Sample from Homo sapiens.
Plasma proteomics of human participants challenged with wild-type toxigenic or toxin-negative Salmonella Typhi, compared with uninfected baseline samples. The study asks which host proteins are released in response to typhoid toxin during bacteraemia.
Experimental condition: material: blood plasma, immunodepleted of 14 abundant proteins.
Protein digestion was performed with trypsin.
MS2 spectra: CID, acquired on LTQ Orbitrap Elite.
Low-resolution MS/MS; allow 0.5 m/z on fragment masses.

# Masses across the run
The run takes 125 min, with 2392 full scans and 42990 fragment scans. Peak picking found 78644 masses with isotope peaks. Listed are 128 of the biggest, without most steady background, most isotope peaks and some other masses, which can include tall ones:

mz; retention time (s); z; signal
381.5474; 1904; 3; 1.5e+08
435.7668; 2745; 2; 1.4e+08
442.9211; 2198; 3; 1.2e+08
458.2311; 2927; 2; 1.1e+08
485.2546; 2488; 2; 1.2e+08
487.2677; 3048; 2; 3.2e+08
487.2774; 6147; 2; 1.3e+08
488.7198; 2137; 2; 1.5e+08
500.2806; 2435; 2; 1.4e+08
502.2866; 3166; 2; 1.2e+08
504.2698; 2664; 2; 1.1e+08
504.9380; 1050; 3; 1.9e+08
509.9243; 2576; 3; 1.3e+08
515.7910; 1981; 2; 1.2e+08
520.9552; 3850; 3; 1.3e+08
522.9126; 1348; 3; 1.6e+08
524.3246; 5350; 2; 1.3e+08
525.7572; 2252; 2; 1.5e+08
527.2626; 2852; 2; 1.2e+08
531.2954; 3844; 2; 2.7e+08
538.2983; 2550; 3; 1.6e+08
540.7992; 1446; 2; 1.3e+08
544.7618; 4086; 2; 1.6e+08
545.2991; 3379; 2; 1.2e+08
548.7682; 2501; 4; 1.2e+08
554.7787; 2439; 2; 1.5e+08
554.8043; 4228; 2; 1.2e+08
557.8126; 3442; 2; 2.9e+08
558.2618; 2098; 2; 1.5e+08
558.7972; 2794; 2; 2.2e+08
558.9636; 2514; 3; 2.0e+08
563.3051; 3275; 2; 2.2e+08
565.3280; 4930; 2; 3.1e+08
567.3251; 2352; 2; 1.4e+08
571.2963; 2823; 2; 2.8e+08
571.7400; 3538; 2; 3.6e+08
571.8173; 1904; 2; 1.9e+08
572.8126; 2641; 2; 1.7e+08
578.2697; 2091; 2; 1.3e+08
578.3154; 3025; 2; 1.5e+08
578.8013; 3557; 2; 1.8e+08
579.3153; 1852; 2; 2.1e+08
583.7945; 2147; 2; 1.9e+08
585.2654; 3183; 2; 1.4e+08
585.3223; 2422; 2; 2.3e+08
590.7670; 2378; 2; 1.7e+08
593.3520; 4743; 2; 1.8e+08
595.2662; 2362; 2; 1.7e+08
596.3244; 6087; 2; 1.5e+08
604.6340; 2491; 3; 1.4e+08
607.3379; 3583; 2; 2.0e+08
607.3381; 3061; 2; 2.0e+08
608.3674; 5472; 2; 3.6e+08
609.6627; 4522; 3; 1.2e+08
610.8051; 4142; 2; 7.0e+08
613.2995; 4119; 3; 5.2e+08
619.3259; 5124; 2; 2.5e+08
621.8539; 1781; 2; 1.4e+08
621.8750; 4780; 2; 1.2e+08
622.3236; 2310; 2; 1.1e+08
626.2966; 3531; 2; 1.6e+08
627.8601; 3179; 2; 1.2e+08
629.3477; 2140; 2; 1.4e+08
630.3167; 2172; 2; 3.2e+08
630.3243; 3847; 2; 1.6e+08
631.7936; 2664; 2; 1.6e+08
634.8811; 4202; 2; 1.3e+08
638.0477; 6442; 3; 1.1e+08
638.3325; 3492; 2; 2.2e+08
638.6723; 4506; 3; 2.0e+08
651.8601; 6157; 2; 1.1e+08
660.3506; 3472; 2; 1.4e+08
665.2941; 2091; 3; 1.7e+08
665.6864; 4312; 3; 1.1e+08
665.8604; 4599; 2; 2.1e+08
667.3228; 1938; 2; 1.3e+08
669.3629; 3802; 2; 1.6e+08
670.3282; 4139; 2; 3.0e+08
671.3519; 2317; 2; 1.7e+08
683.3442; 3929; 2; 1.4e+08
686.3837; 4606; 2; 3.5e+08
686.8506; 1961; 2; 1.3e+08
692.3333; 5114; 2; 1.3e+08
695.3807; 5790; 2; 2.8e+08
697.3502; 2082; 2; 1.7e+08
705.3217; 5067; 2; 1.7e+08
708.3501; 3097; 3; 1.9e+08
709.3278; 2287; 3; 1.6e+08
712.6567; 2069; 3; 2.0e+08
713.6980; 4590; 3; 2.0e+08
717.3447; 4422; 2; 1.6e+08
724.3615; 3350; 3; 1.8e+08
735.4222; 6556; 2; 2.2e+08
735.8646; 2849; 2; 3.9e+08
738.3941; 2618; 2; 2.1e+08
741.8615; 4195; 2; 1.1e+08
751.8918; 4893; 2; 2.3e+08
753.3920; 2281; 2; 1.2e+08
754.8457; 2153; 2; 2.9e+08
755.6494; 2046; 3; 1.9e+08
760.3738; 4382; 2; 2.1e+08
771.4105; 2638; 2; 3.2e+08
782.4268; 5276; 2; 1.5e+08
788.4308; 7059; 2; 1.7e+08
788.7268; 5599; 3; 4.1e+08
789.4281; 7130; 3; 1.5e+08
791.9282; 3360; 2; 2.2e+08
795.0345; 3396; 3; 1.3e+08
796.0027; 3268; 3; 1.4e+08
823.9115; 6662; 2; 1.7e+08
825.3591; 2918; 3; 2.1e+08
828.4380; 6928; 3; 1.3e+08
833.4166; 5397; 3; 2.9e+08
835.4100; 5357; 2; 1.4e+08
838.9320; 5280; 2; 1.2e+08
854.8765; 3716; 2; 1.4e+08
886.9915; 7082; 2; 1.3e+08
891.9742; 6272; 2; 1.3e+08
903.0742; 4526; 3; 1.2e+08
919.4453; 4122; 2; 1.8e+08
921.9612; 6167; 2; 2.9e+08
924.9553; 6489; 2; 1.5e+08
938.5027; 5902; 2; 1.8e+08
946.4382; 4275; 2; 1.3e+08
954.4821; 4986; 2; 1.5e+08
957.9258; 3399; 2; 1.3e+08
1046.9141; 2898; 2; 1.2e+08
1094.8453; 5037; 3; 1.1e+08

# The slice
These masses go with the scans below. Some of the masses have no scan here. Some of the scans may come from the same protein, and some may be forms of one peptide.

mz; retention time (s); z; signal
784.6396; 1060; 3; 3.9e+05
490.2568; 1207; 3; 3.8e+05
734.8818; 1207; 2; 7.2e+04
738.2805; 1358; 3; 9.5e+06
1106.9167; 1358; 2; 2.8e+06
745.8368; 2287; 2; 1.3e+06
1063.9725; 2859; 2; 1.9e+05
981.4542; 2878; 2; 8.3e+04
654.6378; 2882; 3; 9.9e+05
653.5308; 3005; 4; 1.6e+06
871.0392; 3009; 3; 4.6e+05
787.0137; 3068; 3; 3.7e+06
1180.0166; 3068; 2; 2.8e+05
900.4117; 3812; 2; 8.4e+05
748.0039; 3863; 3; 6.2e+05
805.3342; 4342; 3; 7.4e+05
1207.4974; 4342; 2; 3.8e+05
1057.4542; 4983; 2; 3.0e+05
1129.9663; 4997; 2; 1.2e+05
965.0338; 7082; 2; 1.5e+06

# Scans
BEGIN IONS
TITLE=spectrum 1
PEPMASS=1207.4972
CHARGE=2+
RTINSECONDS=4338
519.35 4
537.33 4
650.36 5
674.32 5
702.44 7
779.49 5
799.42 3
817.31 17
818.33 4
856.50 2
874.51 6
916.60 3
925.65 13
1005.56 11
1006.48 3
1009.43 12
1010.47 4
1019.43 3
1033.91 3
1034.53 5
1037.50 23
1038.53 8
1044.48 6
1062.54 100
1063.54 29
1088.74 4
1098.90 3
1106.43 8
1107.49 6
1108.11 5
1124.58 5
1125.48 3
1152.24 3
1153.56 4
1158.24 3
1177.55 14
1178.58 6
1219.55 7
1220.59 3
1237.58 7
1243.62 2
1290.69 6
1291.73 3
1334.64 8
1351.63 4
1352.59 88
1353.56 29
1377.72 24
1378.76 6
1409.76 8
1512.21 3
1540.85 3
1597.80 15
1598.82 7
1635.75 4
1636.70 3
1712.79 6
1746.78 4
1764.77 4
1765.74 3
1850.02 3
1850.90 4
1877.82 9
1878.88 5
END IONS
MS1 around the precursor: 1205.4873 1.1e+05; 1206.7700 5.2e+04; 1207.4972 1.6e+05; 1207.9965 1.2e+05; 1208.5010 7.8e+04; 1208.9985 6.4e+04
Annotated peaks: 650.36 = y(5), 779.49 = y(6) +E, 1005.56 = y(8) +PE, 1062.54 = y(9) +G, 1177.55 = y(10) +D, 1290.69 = y(11) +L, 1377.72 = y(12) +S, 1540.85 = y(13) +Y, 1597.80 = y(14) +G, 1712.79 = y(15) +D, 925.65 = y(16)²⁺ +H, 1158.24 = y(20)²⁺, 702.44 = b(6), 817.31 = b(7) +D, 874.51 = b(8) +G, 1037.50 = b(9) +Y, 1124.58 = b(10) +S, 1237.58 = b(11) +L, 1352.59 = b(12) +D, 1409.76 = b(13) +G, 1635.75 = b(15) +PE, 1764.77 = b(16) +E, 1877.82 = b(17) +I, 519.35 = y(4)-H2O, 1044.48 = y(9)-H2O, 856.50 = b(8)-H2O, 1019.43 = b(9)-H2O, 1106.43 = b(10)-H2O, 1219.55 = b(11)-H2O, 1334.64 = b(12)-H2O, 1746.78 = b(16)-H2O, 674.32 = a(6), 1009.43 = a(9), 818.33 = b(7) M+1, 1006.48 = y(8) M+1, 1038.53 = b(9) M+1, 1063.54 = y(9) M+1, 1107.49 = b(10)-H2O M+1, 1125.48 = b(10) M+1, 1178.58 = y(10) M+1, 1291.73 = y(11) M+1, 1353.56 = b(12) M+1, 1378.76 = y(12) M+1, 1598.82 = y(14) M+1, 1636.70 = b(15) M+1, 1765.74 = b(16) M+1, 1878.88 = b(17) M+1
Best match: (fo)-ATFGC(cam)HDGYSLDGPEEIEC(cam)TK
Probability correct: 0.80
Could also be: n/a

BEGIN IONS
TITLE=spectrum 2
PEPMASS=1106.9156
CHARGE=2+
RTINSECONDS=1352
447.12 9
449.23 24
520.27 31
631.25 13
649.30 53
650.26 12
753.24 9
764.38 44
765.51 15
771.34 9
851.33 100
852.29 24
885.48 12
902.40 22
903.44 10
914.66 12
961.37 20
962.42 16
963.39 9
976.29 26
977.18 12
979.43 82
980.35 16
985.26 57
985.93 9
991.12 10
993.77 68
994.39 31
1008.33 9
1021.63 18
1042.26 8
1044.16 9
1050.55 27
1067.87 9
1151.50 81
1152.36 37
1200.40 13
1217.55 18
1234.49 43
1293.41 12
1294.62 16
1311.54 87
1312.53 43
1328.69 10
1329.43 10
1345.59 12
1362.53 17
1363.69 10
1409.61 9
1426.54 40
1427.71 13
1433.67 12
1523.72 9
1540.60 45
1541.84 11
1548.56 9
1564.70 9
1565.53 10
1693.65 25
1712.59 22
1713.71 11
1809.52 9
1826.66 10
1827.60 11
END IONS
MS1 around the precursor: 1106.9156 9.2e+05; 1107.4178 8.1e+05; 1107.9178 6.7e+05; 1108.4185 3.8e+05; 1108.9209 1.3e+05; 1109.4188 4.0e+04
Annotated peaks: 449.23 = y(3) +NC(cam)R, 520.27 = y(4) +A, 649.30 = y(5) +E, 764.38 = y(6) +D, 851.33 = y(7) +S, 979.43 = y(8) +Q, 1151.50 = y(10) +GD, 1311.54 = y(11) +C(cam), 1426.54 = y(12) +D, 1540.60 = y(13) +N, 1712.59 = y(15) +GD, 1826.66 = y(16) +N, 993.77 = y(17)²⁺ +C(cam), 1050.55 = y(18)²⁺ +L, 902.40 = b(8), 1234.49 = b(11) +C(cam)GD, 1362.53 = b(12) +Q, 1564.70 = b(14) +SD, 1693.65 = b(15) +E, 631.25 = y(5)-H2O, 961.37 = y(8)-H2O, 885.48 = b(8)-NH3, 1217.55 = b(11)-NH3, 1345.59 = b(12)-NH3, 650.26 = y(5) M+1, 765.51 = y(6) M+1, 852.29 = y(7) M+1, 903.44 = b(8) M+1, 980.35 = y(8) M+1, 1152.36 = y(10) M+1, 1312.53 = y(11) M+1, 1363.69 = b(12) M+1, 1427.71 = y(12) M+1, 1565.53 = b(14) M+1, 1713.71 = y(15) M+1, 1827.60 = y(16) M+1
Best match: LLC(cam)NGDNDC(cam)GDQSDEANC(cam)R
Probability correct: 0.99
Could also be: n/a

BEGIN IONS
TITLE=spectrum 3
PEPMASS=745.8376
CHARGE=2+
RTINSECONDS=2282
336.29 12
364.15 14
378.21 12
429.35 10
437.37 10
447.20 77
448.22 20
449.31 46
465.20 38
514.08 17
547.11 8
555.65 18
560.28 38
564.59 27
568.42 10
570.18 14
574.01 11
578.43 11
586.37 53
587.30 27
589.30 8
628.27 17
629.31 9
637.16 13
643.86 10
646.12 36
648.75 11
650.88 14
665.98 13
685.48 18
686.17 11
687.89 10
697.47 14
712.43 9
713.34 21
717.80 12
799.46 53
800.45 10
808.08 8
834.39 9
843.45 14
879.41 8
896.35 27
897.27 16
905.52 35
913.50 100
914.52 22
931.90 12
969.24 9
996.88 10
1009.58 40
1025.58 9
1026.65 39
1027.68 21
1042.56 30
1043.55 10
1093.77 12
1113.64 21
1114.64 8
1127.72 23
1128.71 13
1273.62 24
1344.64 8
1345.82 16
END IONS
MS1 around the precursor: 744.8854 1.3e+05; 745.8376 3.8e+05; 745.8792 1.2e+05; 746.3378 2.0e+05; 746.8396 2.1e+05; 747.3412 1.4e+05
Annotated peaks: 378.21 = y(3) +C(cam)AK, 449.31 = y(4) +A, 586.37 = y(5) +H, 685.48 = y(6) +V, 799.46 = y(7) +N, 913.50 = y(8) +N, 1026.65 = y(9) +L, 514.08 = y(9)²⁺, 1127.72 = y(10) +T, 564.59 = y(10)²⁺, 646.12 = y(11)²⁺ +Y, 364.15 = b(3) +(fo)-GDY, 465.20 = b(4) +T, 578.43 = b(5) +L, 905.52 = b(8) +NNV, 1042.56 = b(9) +H, 1113.64 = b(10) +A, 1273.62 = b(11) +C(cam), 1344.64 = b(12) +A, 568.42 = y(5)-H2O, 1009.58 = y(9)-NH3, 447.20 = b(4)-H2O, 560.28 = b(5)-H2O, 1025.58 = b(9)-NH3, 336.29 = a(3), 448.22 = b(4)-H2O M+1, 587.30 = y(5) M+1, 800.45 = y(7) M+1, 914.52 = y(8) M+1, 1027.68 = y(9) M+1, 1043.55 = b(9) M+1, 1114.64 = b(10) M+1, 1128.71 = y(10) M+1
Best match: (fo)-GDYTLNNVHAC(cam)AK
Probability correct: 0.90
Could also be: n/a

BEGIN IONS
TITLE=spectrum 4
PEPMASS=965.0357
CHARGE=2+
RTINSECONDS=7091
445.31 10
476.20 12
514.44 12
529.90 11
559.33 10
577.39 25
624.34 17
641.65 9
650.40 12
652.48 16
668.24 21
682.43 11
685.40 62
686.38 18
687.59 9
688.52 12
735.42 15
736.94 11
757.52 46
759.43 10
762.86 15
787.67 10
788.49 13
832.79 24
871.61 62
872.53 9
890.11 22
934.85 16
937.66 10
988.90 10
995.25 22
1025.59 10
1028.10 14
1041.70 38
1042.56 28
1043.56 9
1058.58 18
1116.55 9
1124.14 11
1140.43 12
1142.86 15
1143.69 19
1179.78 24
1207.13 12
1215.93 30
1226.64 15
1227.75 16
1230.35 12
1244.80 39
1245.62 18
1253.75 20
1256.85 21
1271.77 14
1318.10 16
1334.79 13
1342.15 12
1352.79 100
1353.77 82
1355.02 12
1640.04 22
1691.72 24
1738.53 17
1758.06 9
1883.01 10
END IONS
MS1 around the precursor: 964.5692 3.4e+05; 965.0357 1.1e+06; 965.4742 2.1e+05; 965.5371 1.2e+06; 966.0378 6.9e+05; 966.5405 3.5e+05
Annotated peaks: 685.40 = y(6), 871.61 = y(7) +W, 1041.70 = y(9) +GL, 1142.86 = y(10) +T, 1352.79 = y(12) +PL, 577.39 = b(4), 787.67 = b(6) +PL, 1058.58 = b(9) +TGL, 1244.80 = b(10) +W, 1334.79 = y(12)-H2O, 559.33 = b(4)-H2O, 1226.64 = b(10)-H2O, 1227.75 = b(10)-NH3, 759.43 = a(6), 686.38 = y(6) M+1, 872.53 = y(7) M+1, 1042.56 = y(9) M+1, 1245.62 = b(10) M+1, 1353.77 = y(12) M+1
Best match: (fo)-KFIC(cam)PLTGLWPINTLK
Probability correct: 0.25
Could also be: K(fo)FIC(cam)PLTGLWPINTLK (confidence 0.10)
The site of the modification is ambiguous.

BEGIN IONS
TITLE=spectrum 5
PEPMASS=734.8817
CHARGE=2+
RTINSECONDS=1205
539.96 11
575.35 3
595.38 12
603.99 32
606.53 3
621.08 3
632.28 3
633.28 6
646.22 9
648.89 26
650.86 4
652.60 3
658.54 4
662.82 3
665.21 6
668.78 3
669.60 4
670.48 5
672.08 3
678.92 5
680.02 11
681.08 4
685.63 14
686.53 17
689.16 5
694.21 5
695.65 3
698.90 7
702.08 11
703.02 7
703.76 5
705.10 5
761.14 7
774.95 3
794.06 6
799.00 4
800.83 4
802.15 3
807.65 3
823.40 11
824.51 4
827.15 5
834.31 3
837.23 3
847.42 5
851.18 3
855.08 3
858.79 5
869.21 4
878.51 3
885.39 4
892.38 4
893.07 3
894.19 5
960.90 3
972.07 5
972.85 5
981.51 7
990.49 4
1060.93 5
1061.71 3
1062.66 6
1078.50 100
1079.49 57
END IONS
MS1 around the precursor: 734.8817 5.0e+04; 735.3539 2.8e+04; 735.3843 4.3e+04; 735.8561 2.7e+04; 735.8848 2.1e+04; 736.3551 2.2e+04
Annotated peaks: 823.40 = y(7), 1078.50 = y(10) +PSA, 539.96 = y(10)²⁺, 603.99 = y(11)²⁺ +K, 685.63 = y(12)²⁺ +Y, 575.35 = b(5), 646.22 = b(6) +A, 824.51 = y(7) M+1, 1079.49 = y(10) M+1
Best match: VYKPSAGNNSLYR
Probability correct: 0.99
Could also be: n/a

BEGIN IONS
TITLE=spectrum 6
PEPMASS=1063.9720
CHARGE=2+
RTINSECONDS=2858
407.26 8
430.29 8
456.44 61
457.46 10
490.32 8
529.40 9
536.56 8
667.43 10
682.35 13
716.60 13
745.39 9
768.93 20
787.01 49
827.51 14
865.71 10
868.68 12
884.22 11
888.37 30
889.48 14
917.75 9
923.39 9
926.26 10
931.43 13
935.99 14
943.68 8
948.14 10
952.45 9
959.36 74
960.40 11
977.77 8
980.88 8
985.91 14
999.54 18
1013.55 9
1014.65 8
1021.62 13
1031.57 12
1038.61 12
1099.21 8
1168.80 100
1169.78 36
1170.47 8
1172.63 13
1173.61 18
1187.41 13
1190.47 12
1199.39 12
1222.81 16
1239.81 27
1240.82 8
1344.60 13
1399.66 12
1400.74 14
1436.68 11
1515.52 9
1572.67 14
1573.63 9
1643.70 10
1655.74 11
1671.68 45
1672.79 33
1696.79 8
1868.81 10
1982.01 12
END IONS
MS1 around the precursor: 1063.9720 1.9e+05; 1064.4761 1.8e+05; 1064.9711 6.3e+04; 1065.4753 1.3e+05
Annotated peaks: 456.44 = y(4), 536.56 = y(10)²⁺, 1168.80 = y(11) +P, 1239.81 = y(12) +A, 1399.66 = y(13) +C(cam), 768.93 = y(14)²⁺ +H, 1696.79 = y(15) +C(cam), 935.99 = y(17)²⁺ +SS, 888.37 = b(7), 959.36 = b(8) +A, 1344.60 = b(11) +PC(cam)Q, 1515.52 = b(13) +GN, 1572.67 = b(14) +G, 787.01 = b(14)²⁺, 1671.68 = b(15) +V, 1222.81 = y(12)-NH3, 931.43 = a(8), 1643.70 = a(15), 457.46 = y(4) M+1, 889.48 = b(7) M+1, 960.40 = b(8) M+1, 1169.78 = y(11) M+1, 1240.82 = y(12) M+1, 1573.63 = b(14) M+1, 1672.79 = b(15) M+1
Best match: (fo)-EVSSC(cam)HC(cam)APC(cam)QGNGVPVLK
Probability correct: 0.85
Could also be: n/a

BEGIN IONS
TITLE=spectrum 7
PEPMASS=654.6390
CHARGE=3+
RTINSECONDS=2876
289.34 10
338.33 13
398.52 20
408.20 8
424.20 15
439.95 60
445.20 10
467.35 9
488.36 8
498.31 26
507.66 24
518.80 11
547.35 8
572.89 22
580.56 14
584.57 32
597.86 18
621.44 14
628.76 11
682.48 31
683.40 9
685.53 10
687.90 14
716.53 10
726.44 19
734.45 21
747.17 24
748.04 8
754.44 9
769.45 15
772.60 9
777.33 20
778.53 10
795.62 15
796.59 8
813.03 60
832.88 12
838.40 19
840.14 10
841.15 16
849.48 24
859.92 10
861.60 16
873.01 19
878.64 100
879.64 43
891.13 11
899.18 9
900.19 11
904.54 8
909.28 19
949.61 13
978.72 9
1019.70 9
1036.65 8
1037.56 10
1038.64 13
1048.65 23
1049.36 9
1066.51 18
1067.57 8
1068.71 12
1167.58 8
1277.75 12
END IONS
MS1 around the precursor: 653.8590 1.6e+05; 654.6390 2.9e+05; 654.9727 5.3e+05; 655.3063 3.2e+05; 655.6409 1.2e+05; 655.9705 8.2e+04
Annotated peaks: 289.34 = y(2) +NR, 580.56 = y(5) +GPH, 878.64 = y(8) +PNS, 439.95 = y(8)²⁺, 949.61 = y(9) +A, 1036.65 = y(10) +S, 518.80 = y(10)²⁺, 1167.58 = y(11) +M, 584.57 = y(11)²⁺, 813.03 = y(15)²⁺, 899.18 = y(17)²⁺ +TA, 338.33 = b(3) +(fo)-HTA, 682.48 = b(6) +SAW, 795.62 = b(7) +L, 398.52 = b(7)²⁺, 861.60 = y(8)-NH3, 1277.75 = b(12)-H2O, 683.40 = b(6) M+1, 796.59 = b(7) M+1, 879.64 = y(8) M+1
Best match: (fo)-HTASAWLMSAPNSGPHNR
Probability correct: 0.85
Could also be: n/a

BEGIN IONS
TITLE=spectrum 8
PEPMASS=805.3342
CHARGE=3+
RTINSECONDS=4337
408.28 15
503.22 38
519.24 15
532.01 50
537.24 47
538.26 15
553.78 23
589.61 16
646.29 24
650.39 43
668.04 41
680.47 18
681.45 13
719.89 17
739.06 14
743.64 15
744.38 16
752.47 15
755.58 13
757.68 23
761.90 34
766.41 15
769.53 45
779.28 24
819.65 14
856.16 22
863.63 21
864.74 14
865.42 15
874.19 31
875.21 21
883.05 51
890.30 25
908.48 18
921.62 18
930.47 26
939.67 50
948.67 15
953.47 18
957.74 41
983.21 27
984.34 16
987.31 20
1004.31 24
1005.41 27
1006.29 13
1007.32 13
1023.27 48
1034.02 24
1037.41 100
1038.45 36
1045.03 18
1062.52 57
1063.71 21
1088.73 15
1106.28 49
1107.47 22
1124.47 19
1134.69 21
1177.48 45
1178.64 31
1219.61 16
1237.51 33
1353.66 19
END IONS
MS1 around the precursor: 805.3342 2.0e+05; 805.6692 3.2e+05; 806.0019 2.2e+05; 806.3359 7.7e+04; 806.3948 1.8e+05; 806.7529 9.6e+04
Annotated peaks: 408.28 = y(3) +C(cam)TK, 537.24 = y(4) +E, 650.39 = y(5) +I, 779.28 = y(6) +E, 908.48 = y(7) +E, 503.22 = y(8)²⁺ +P, 1062.52 = y(9) +G, 532.01 = y(9)²⁺, 1177.48 = y(10) +D, 589.61 = y(10)²⁺, 646.29 = y(11)²⁺ +L, 1034.02 = y(18)²⁺, 1037.41 = b(9), 1124.47 = b(10) +S, 1237.51 = b(11) +L, 883.05 = b(16)²⁺, 939.67 = b(17)²⁺ +I, 1134.69 = b(20)²⁺ +EC(cam)T, 680.47 = y(12)-H2O²⁺, 553.78 = b(10)-H2O²⁺, 930.47 = b(17)-H2O²⁺, 519.24 = y(4)-H2O or b(9)²⁺, 874.19 = b(8) or b(16)-H2O²⁺, 1005.41 = y(8) or y(17)²⁺, 538.26 = y(4) M+1, 1038.45 = b(9) M+1, 1063.71 = y(9) M+1, 1178.64 = y(10) M+1
Best match: (fo)-ATFGC(cam)HDGYSLDGPEEIEC(cam)TK
Probability correct: 0.70
Could also be: AT(fo)FGC(cam)HDGYSLDGPEEIEC(cam)TK (confidence 0.10)
The site of the modification is ambiguous.

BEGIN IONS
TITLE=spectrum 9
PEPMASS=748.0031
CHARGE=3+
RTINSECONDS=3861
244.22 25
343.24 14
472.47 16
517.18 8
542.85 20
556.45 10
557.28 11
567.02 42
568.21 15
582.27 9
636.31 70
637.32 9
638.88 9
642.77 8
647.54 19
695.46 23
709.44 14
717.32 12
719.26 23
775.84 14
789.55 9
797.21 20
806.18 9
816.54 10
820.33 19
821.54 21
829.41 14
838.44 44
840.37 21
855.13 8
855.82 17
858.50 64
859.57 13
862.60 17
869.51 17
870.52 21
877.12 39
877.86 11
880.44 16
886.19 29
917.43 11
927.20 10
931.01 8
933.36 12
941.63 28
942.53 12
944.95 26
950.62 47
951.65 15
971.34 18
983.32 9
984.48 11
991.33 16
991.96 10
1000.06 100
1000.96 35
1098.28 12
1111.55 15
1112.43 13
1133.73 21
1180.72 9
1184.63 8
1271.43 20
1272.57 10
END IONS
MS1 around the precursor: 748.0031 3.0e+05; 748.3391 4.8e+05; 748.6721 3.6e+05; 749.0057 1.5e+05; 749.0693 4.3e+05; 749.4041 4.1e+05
Annotated peaks: 244.22 = y(2) +PK, 343.24 = y(3) +V, 858.50 = y(8), 971.34 = y(9) +I, 838.44 = y(15)²⁺, 567.02 = b(4), 797.21 = b(6) +TE, 983.32 = b(8) +DA, 1111.55 = b(9) +Q, 556.45 = b(9)²⁺, 1271.43 = b(10) +C(cam), 636.31 = b(10)²⁺, 886.19 = b(15)²⁺, 950.62 = b(16)²⁺ +E, 1000.06 = b(17)²⁺ +V, 840.37 = y(8)-H2O, 820.33 = b(14)-H2O²⁺, 829.41 = b(14)²⁺ or y(15)-H2O²⁺, 568.21 = b(4) M+1, 859.57 = y(8) M+1, 1112.43 = b(9) M+1, 1272.57 = b(10) M+1
Best match: (fo)-KC(cam)SYTEDAQC(cam)IDGTIEVPK
Probability correct: 0.60
Could also be: KC(cam)S(fo)YTEDAQC(cam)IDGTIEVPK (confidence 0.15); K(fo)C(cam)SYTEDAQC(cam)IDGTIEVPK (confidence 0.05)
The site of the modification is ambiguous.

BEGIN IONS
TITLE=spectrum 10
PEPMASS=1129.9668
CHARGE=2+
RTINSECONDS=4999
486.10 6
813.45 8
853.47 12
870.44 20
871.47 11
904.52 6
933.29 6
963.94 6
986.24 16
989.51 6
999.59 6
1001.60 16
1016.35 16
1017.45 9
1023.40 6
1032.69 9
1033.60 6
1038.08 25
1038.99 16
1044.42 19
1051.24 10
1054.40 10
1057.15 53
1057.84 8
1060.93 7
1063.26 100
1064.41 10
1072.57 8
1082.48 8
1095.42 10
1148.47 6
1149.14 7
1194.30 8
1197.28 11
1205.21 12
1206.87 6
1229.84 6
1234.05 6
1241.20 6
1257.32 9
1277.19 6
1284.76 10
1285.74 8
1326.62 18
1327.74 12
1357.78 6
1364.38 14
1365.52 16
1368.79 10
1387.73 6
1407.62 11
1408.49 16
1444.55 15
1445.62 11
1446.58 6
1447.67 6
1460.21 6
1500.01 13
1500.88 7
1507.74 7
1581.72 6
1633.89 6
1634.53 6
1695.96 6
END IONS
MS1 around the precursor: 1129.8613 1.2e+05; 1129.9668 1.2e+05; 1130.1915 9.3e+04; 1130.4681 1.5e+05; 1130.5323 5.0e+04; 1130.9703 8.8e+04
Annotated peaks: 813.45 = y(6), 1054.40 = y(9) +GLA, 1326.62 = y(12) +GSQ, 933.29 = b(7), 1205.21 = b(10) +GSQ, 1407.62 = y(13)-H2O, 1327.74 = y(12) M+1
Best match: (fo)-C(cam)DC(cam)IC(cam)PVGSQGLAC(cam)EVSYR
Probability correct: 0.30
Could also be: n/a

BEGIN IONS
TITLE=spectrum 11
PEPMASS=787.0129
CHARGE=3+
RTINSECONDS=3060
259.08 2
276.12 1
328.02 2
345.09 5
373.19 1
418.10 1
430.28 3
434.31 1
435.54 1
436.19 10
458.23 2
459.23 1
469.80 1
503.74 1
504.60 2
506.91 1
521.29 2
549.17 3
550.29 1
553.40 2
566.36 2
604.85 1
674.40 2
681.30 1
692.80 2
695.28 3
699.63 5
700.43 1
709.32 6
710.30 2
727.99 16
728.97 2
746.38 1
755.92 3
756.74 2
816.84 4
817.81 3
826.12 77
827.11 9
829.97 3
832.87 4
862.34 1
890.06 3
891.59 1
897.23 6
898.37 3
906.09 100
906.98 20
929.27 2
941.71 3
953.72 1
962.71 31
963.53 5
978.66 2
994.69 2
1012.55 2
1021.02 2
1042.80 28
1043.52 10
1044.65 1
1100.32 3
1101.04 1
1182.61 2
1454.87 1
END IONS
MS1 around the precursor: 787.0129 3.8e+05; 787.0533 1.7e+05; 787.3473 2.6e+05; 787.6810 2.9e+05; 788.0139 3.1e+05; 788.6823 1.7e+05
Annotated peaks: 941.71 = y(7), 1182.61 = y(10) +GLA, 699.63 = y(12)²⁺ +SQ, 727.99 = y(13)²⁺ +G, 826.12 = y(15)²⁺ +PV, 906.09 = y(16)²⁺ +C(cam), 962.71 = y(17)²⁺ +I, 1042.80 = y(18)²⁺ +C(cam), 1100.32 = y(19)²⁺ +D, 436.19 = b(3) +C(cam)DC(cam), 549.17 = b(4) +I, 709.32 = b(5) +C(cam), 897.23 = y(16)-H2O²⁺, 550.29 = b(4) M+1, 710.30 = b(5) M+1
Best match: C(cam)DC(cam)IC(cam)PVGSQGLAC(cam)EVSYRK
Probability correct: 0.99
Could also be: n/a

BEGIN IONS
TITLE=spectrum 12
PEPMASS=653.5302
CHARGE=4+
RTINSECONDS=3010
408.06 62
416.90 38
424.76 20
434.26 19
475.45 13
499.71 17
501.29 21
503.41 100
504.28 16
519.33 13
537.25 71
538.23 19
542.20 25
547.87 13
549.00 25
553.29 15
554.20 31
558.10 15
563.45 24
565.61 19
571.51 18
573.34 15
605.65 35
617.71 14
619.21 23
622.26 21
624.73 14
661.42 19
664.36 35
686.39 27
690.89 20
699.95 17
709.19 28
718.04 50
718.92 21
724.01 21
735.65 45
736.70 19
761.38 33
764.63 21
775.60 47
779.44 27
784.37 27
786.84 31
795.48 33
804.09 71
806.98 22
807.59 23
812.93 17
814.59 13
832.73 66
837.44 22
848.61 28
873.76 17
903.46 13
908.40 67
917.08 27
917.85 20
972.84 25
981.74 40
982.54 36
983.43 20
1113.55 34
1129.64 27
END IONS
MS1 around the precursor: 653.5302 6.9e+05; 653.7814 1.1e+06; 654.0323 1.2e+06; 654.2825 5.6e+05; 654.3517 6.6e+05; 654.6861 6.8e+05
Annotated peaks: no ion series assigned
Best match: not identified

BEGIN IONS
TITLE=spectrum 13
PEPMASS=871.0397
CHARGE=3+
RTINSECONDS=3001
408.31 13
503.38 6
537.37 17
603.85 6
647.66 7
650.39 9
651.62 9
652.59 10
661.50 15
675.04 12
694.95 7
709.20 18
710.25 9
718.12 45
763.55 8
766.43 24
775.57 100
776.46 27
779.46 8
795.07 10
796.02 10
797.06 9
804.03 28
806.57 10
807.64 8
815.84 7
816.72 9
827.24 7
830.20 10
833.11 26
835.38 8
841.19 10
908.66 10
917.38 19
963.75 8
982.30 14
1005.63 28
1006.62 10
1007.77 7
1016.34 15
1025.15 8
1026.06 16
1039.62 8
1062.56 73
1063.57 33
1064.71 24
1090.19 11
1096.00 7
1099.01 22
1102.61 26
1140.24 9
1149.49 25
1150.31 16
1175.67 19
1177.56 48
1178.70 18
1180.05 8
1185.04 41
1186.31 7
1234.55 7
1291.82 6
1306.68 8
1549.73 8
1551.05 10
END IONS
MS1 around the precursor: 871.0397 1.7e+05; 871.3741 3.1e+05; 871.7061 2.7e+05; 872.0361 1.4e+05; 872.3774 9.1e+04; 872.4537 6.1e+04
Annotated peaks: 408.31 = y(3) +C(cam)TK, 537.37 = y(4) +E, 650.39 = y(5) +I, 779.46 = y(6) +E, 1005.63 = y(8) +PE, 503.38 = y(8)²⁺, 1062.56 = y(9) +G, 1177.56 = y(10) +D, 1025.15 = y(18)²⁺, 833.11 = y(22)³⁺, 917.38 = b(8), 1234.55 = b(11) +D(-h2o)GY, 661.50 = b(12)²⁺ +S, 718.12 = b(13)²⁺ +L, 1549.73 = b(14) +D, 775.57 = b(14)²⁺, 804.03 = b(15)²⁺ +G, 1102.61 = b(20)²⁺, 1140.24 = y(20)-H2O²⁺, 1175.67 = y(21)-H2O²⁺, 763.55 = b(7)-NH3, 652.59 = b(12)-H2O²⁺, 795.07 = b(15)-H2O²⁺, 766.43 = b(14)-H2O²⁺ or y(20)³⁺, 908.66 = y(7) or b(17)-NH3²⁺, 1006.62 = y(8) M+1, 1063.57 = y(9) M+1, 1178.70 = y(10) M+1
Best match: DKATFGC(cam)HD(-h2o)GYSLDGPEEIEC(cam)TK
Probability correct: 0.30
Could also be: n/a

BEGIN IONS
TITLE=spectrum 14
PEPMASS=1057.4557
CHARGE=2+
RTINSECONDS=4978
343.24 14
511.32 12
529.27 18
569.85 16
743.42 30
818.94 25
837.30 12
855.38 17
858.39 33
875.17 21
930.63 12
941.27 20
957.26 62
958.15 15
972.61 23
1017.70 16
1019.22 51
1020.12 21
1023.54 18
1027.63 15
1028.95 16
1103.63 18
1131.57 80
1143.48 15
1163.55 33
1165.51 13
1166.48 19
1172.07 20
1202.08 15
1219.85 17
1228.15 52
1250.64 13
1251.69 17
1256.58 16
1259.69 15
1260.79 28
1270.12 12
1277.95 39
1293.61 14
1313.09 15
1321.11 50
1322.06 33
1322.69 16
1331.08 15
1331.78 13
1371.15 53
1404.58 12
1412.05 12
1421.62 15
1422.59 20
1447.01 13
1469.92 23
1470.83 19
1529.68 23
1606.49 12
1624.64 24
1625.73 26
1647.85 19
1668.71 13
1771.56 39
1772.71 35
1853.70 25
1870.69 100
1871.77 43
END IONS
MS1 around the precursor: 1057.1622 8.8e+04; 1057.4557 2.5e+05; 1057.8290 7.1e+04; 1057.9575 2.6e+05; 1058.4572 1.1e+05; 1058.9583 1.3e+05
Annotated peaks: 343.24 = y(3) +VPK, 743.42 = y(7), 858.39 = y(8) +D, 1131.57 = y(10) +C(cam)I, 1259.69 = y(11) +Q, 855.38 = b(7), 1771.56 = b(15), 1870.69 = b(16) +V, 837.30 = b(7)-H2O, 1624.64 = b(14)-H2O, 1853.70 = b(16)-NH3, 1625.73 = b(14)-H2O M+1, 1772.71 = b(15) M+1, 1871.77 = b(16) M+1
Best match: (fo)-C(cam)SYTEDAQC(cam)IDGTIEVPK
Probability correct: 0.85
Could also be: n/a

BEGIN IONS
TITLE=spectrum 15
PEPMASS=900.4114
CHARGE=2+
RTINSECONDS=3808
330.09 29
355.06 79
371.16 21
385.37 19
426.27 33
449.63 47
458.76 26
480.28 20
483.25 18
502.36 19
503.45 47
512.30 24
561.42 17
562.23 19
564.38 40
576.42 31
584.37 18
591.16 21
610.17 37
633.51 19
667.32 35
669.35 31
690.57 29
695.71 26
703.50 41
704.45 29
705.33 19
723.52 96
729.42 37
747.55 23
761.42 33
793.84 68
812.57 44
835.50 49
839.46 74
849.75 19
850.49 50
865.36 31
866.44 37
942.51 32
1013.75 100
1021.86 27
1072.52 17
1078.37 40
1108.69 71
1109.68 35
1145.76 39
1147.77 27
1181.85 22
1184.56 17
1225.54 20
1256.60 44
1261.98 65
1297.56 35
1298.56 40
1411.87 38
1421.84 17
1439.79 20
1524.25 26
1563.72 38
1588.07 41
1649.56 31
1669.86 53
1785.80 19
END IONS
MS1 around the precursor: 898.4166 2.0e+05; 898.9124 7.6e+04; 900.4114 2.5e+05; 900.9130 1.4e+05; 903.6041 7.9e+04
Annotated peaks: 503.45 = y(4), 458.76 = y(7)²⁺ +HYI, 1013.75 = y(8) +P, 723.52 = y(13)²⁺, 355.06 = b(2) +(fo)-YY, 426.27 = b(3) +A, 483.25 = b(4) +G, 1184.56 = b(10), 1297.56 = b(11) +I, 866.44 = b(8)-H2O, 512.30 = a(5)
Best match: (fo)-YYAGGC(cam)SPHYILNTR
Probability correct: 0.85
Could also be: n/a

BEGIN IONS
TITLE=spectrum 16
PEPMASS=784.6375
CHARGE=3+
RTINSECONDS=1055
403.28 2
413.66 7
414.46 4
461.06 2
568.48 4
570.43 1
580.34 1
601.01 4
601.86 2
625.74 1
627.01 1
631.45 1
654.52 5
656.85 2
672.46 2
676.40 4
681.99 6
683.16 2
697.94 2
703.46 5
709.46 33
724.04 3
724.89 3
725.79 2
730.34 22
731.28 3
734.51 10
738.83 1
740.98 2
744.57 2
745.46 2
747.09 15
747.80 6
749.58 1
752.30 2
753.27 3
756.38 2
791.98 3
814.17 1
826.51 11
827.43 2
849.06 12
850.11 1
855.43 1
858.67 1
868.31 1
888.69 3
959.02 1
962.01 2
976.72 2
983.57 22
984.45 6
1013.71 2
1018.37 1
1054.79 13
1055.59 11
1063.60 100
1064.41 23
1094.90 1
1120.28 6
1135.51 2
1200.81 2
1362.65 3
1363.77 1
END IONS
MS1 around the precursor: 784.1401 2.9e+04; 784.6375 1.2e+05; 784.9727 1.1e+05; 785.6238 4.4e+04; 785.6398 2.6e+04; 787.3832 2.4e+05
Annotated peaks: 676.40 = y(5), 403.28 = y(6)²⁺ +E, 568.48 = y(9)²⁺ +QSD, 654.52 = y(11)²⁺ +GD, 734.51 = y(12)²⁺ +C(cam), 791.98 = y(13)²⁺ +D, 849.06 = y(14)²⁺ +N, 983.57 = y(17)²⁺ +N(-nh3)GD, 1063.60 = y(18)²⁺ +C(cam), 709.46 = y(18)³⁺, 1120.28 = y(19)²⁺ +L, 747.09 = y(19)³⁺, 753.27 = b(7)-NH3, 1054.79 = y(18)-H2O²⁺ or y(18)-NH3²⁺
Best match: LLC(cam)N(-nh3)GDNDC(cam)GDQSDEANC(cam)RR
Probability correct: 0.65
Could also be: LLC(cam)NGDN(-nh3)DC(cam)GDQSDEANC(cam)RR (confidence 0.05)
The site of the modification is ambiguous.

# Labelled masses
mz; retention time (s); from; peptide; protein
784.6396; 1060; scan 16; LLC(cam)N(-nh3)GDNDC(cam)GDQSDEANC(cam)RR (uncertain); C8B, if the peptide is right
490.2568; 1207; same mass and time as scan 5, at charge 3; VYKPSAGNNSLYR; APOH
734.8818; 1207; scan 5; VYKPSAGNNSLYR; APOH
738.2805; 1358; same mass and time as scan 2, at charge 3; LLC(cam)NGDNDC(cam)GDQSDEANC(cam)R; C8B
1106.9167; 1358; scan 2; LLC(cam)NGDNDC(cam)GDQSDEANC(cam)R; C8B
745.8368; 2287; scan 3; (fo)-GDYTLNNVHAC(cam)AK; C8B
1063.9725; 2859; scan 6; (fo)-EVSSC(cam)HC(cam)APC(cam)QGNGVPVLK; C8B
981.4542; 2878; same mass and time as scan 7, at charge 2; (fo)-HTASAWLMSAPNSGPHNR; PGLYRP2
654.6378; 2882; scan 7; (fo)-HTASAWLMSAPNSGPHNR; PGLYRP2
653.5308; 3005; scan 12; unassigned; -
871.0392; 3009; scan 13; DKATFGC(cam)HD(-h2o)GYSLDGPEEIEC(cam)TK (only a guess); APOH, if the peptide is right
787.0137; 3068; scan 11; C(cam)DC(cam)IC(cam)PVGSQGLAC(cam)EVSYRK; C8B
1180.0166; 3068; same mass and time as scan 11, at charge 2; C(cam)DC(cam)IC(cam)PVGSQGLAC(cam)EVSYRK; C8B
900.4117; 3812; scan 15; (fo)-YYAGGC(cam)SPHYILNTR; C8B
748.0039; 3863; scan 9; (fo)-KC(cam)SYTEDAQC(cam)IDGTIEVPK (site uncertain); APOH
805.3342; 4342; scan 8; (fo)-ATFGC(cam)HDGYSLDGPEEIEC(cam)TK (uncertain); APOH, if the peptide is right
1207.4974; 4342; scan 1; (fo)-ATFGC(cam)HDGYSLDGPEEIEC(cam)TK (uncertain); APOH, if the peptide is right
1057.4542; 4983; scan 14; (fo)-C(cam)SYTEDAQC(cam)IDGTIEVPK; APOH
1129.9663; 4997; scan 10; (fo)-C(cam)DC(cam)IC(cam)PVGSQGLAC(cam)EVSYR (only a guess); C8B, if the peptide is right
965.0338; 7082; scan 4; (fo)-KFIC(cam)PLTGLWPINTLK (only a guess); APOH, if the peptide is right

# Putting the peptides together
- Scans 2, 3, 6, 11 and 15: 5 peptides of Complement component C8 beta chain (C8B, P07358). These scans cover residues 138-156, 195-209, 368-380, 499-517 and 521-540 of its 591 residues. Scans 10 and 16 may belong here too.
- Scans 5, 9 and 14: 3 peptides of Beta-2-glycoprotein 1 (APOH, P02749). These scans cover residues 155-167 and 306-324 of its 345 residues. Scans 1, 4, 8 and 13 may belong here too.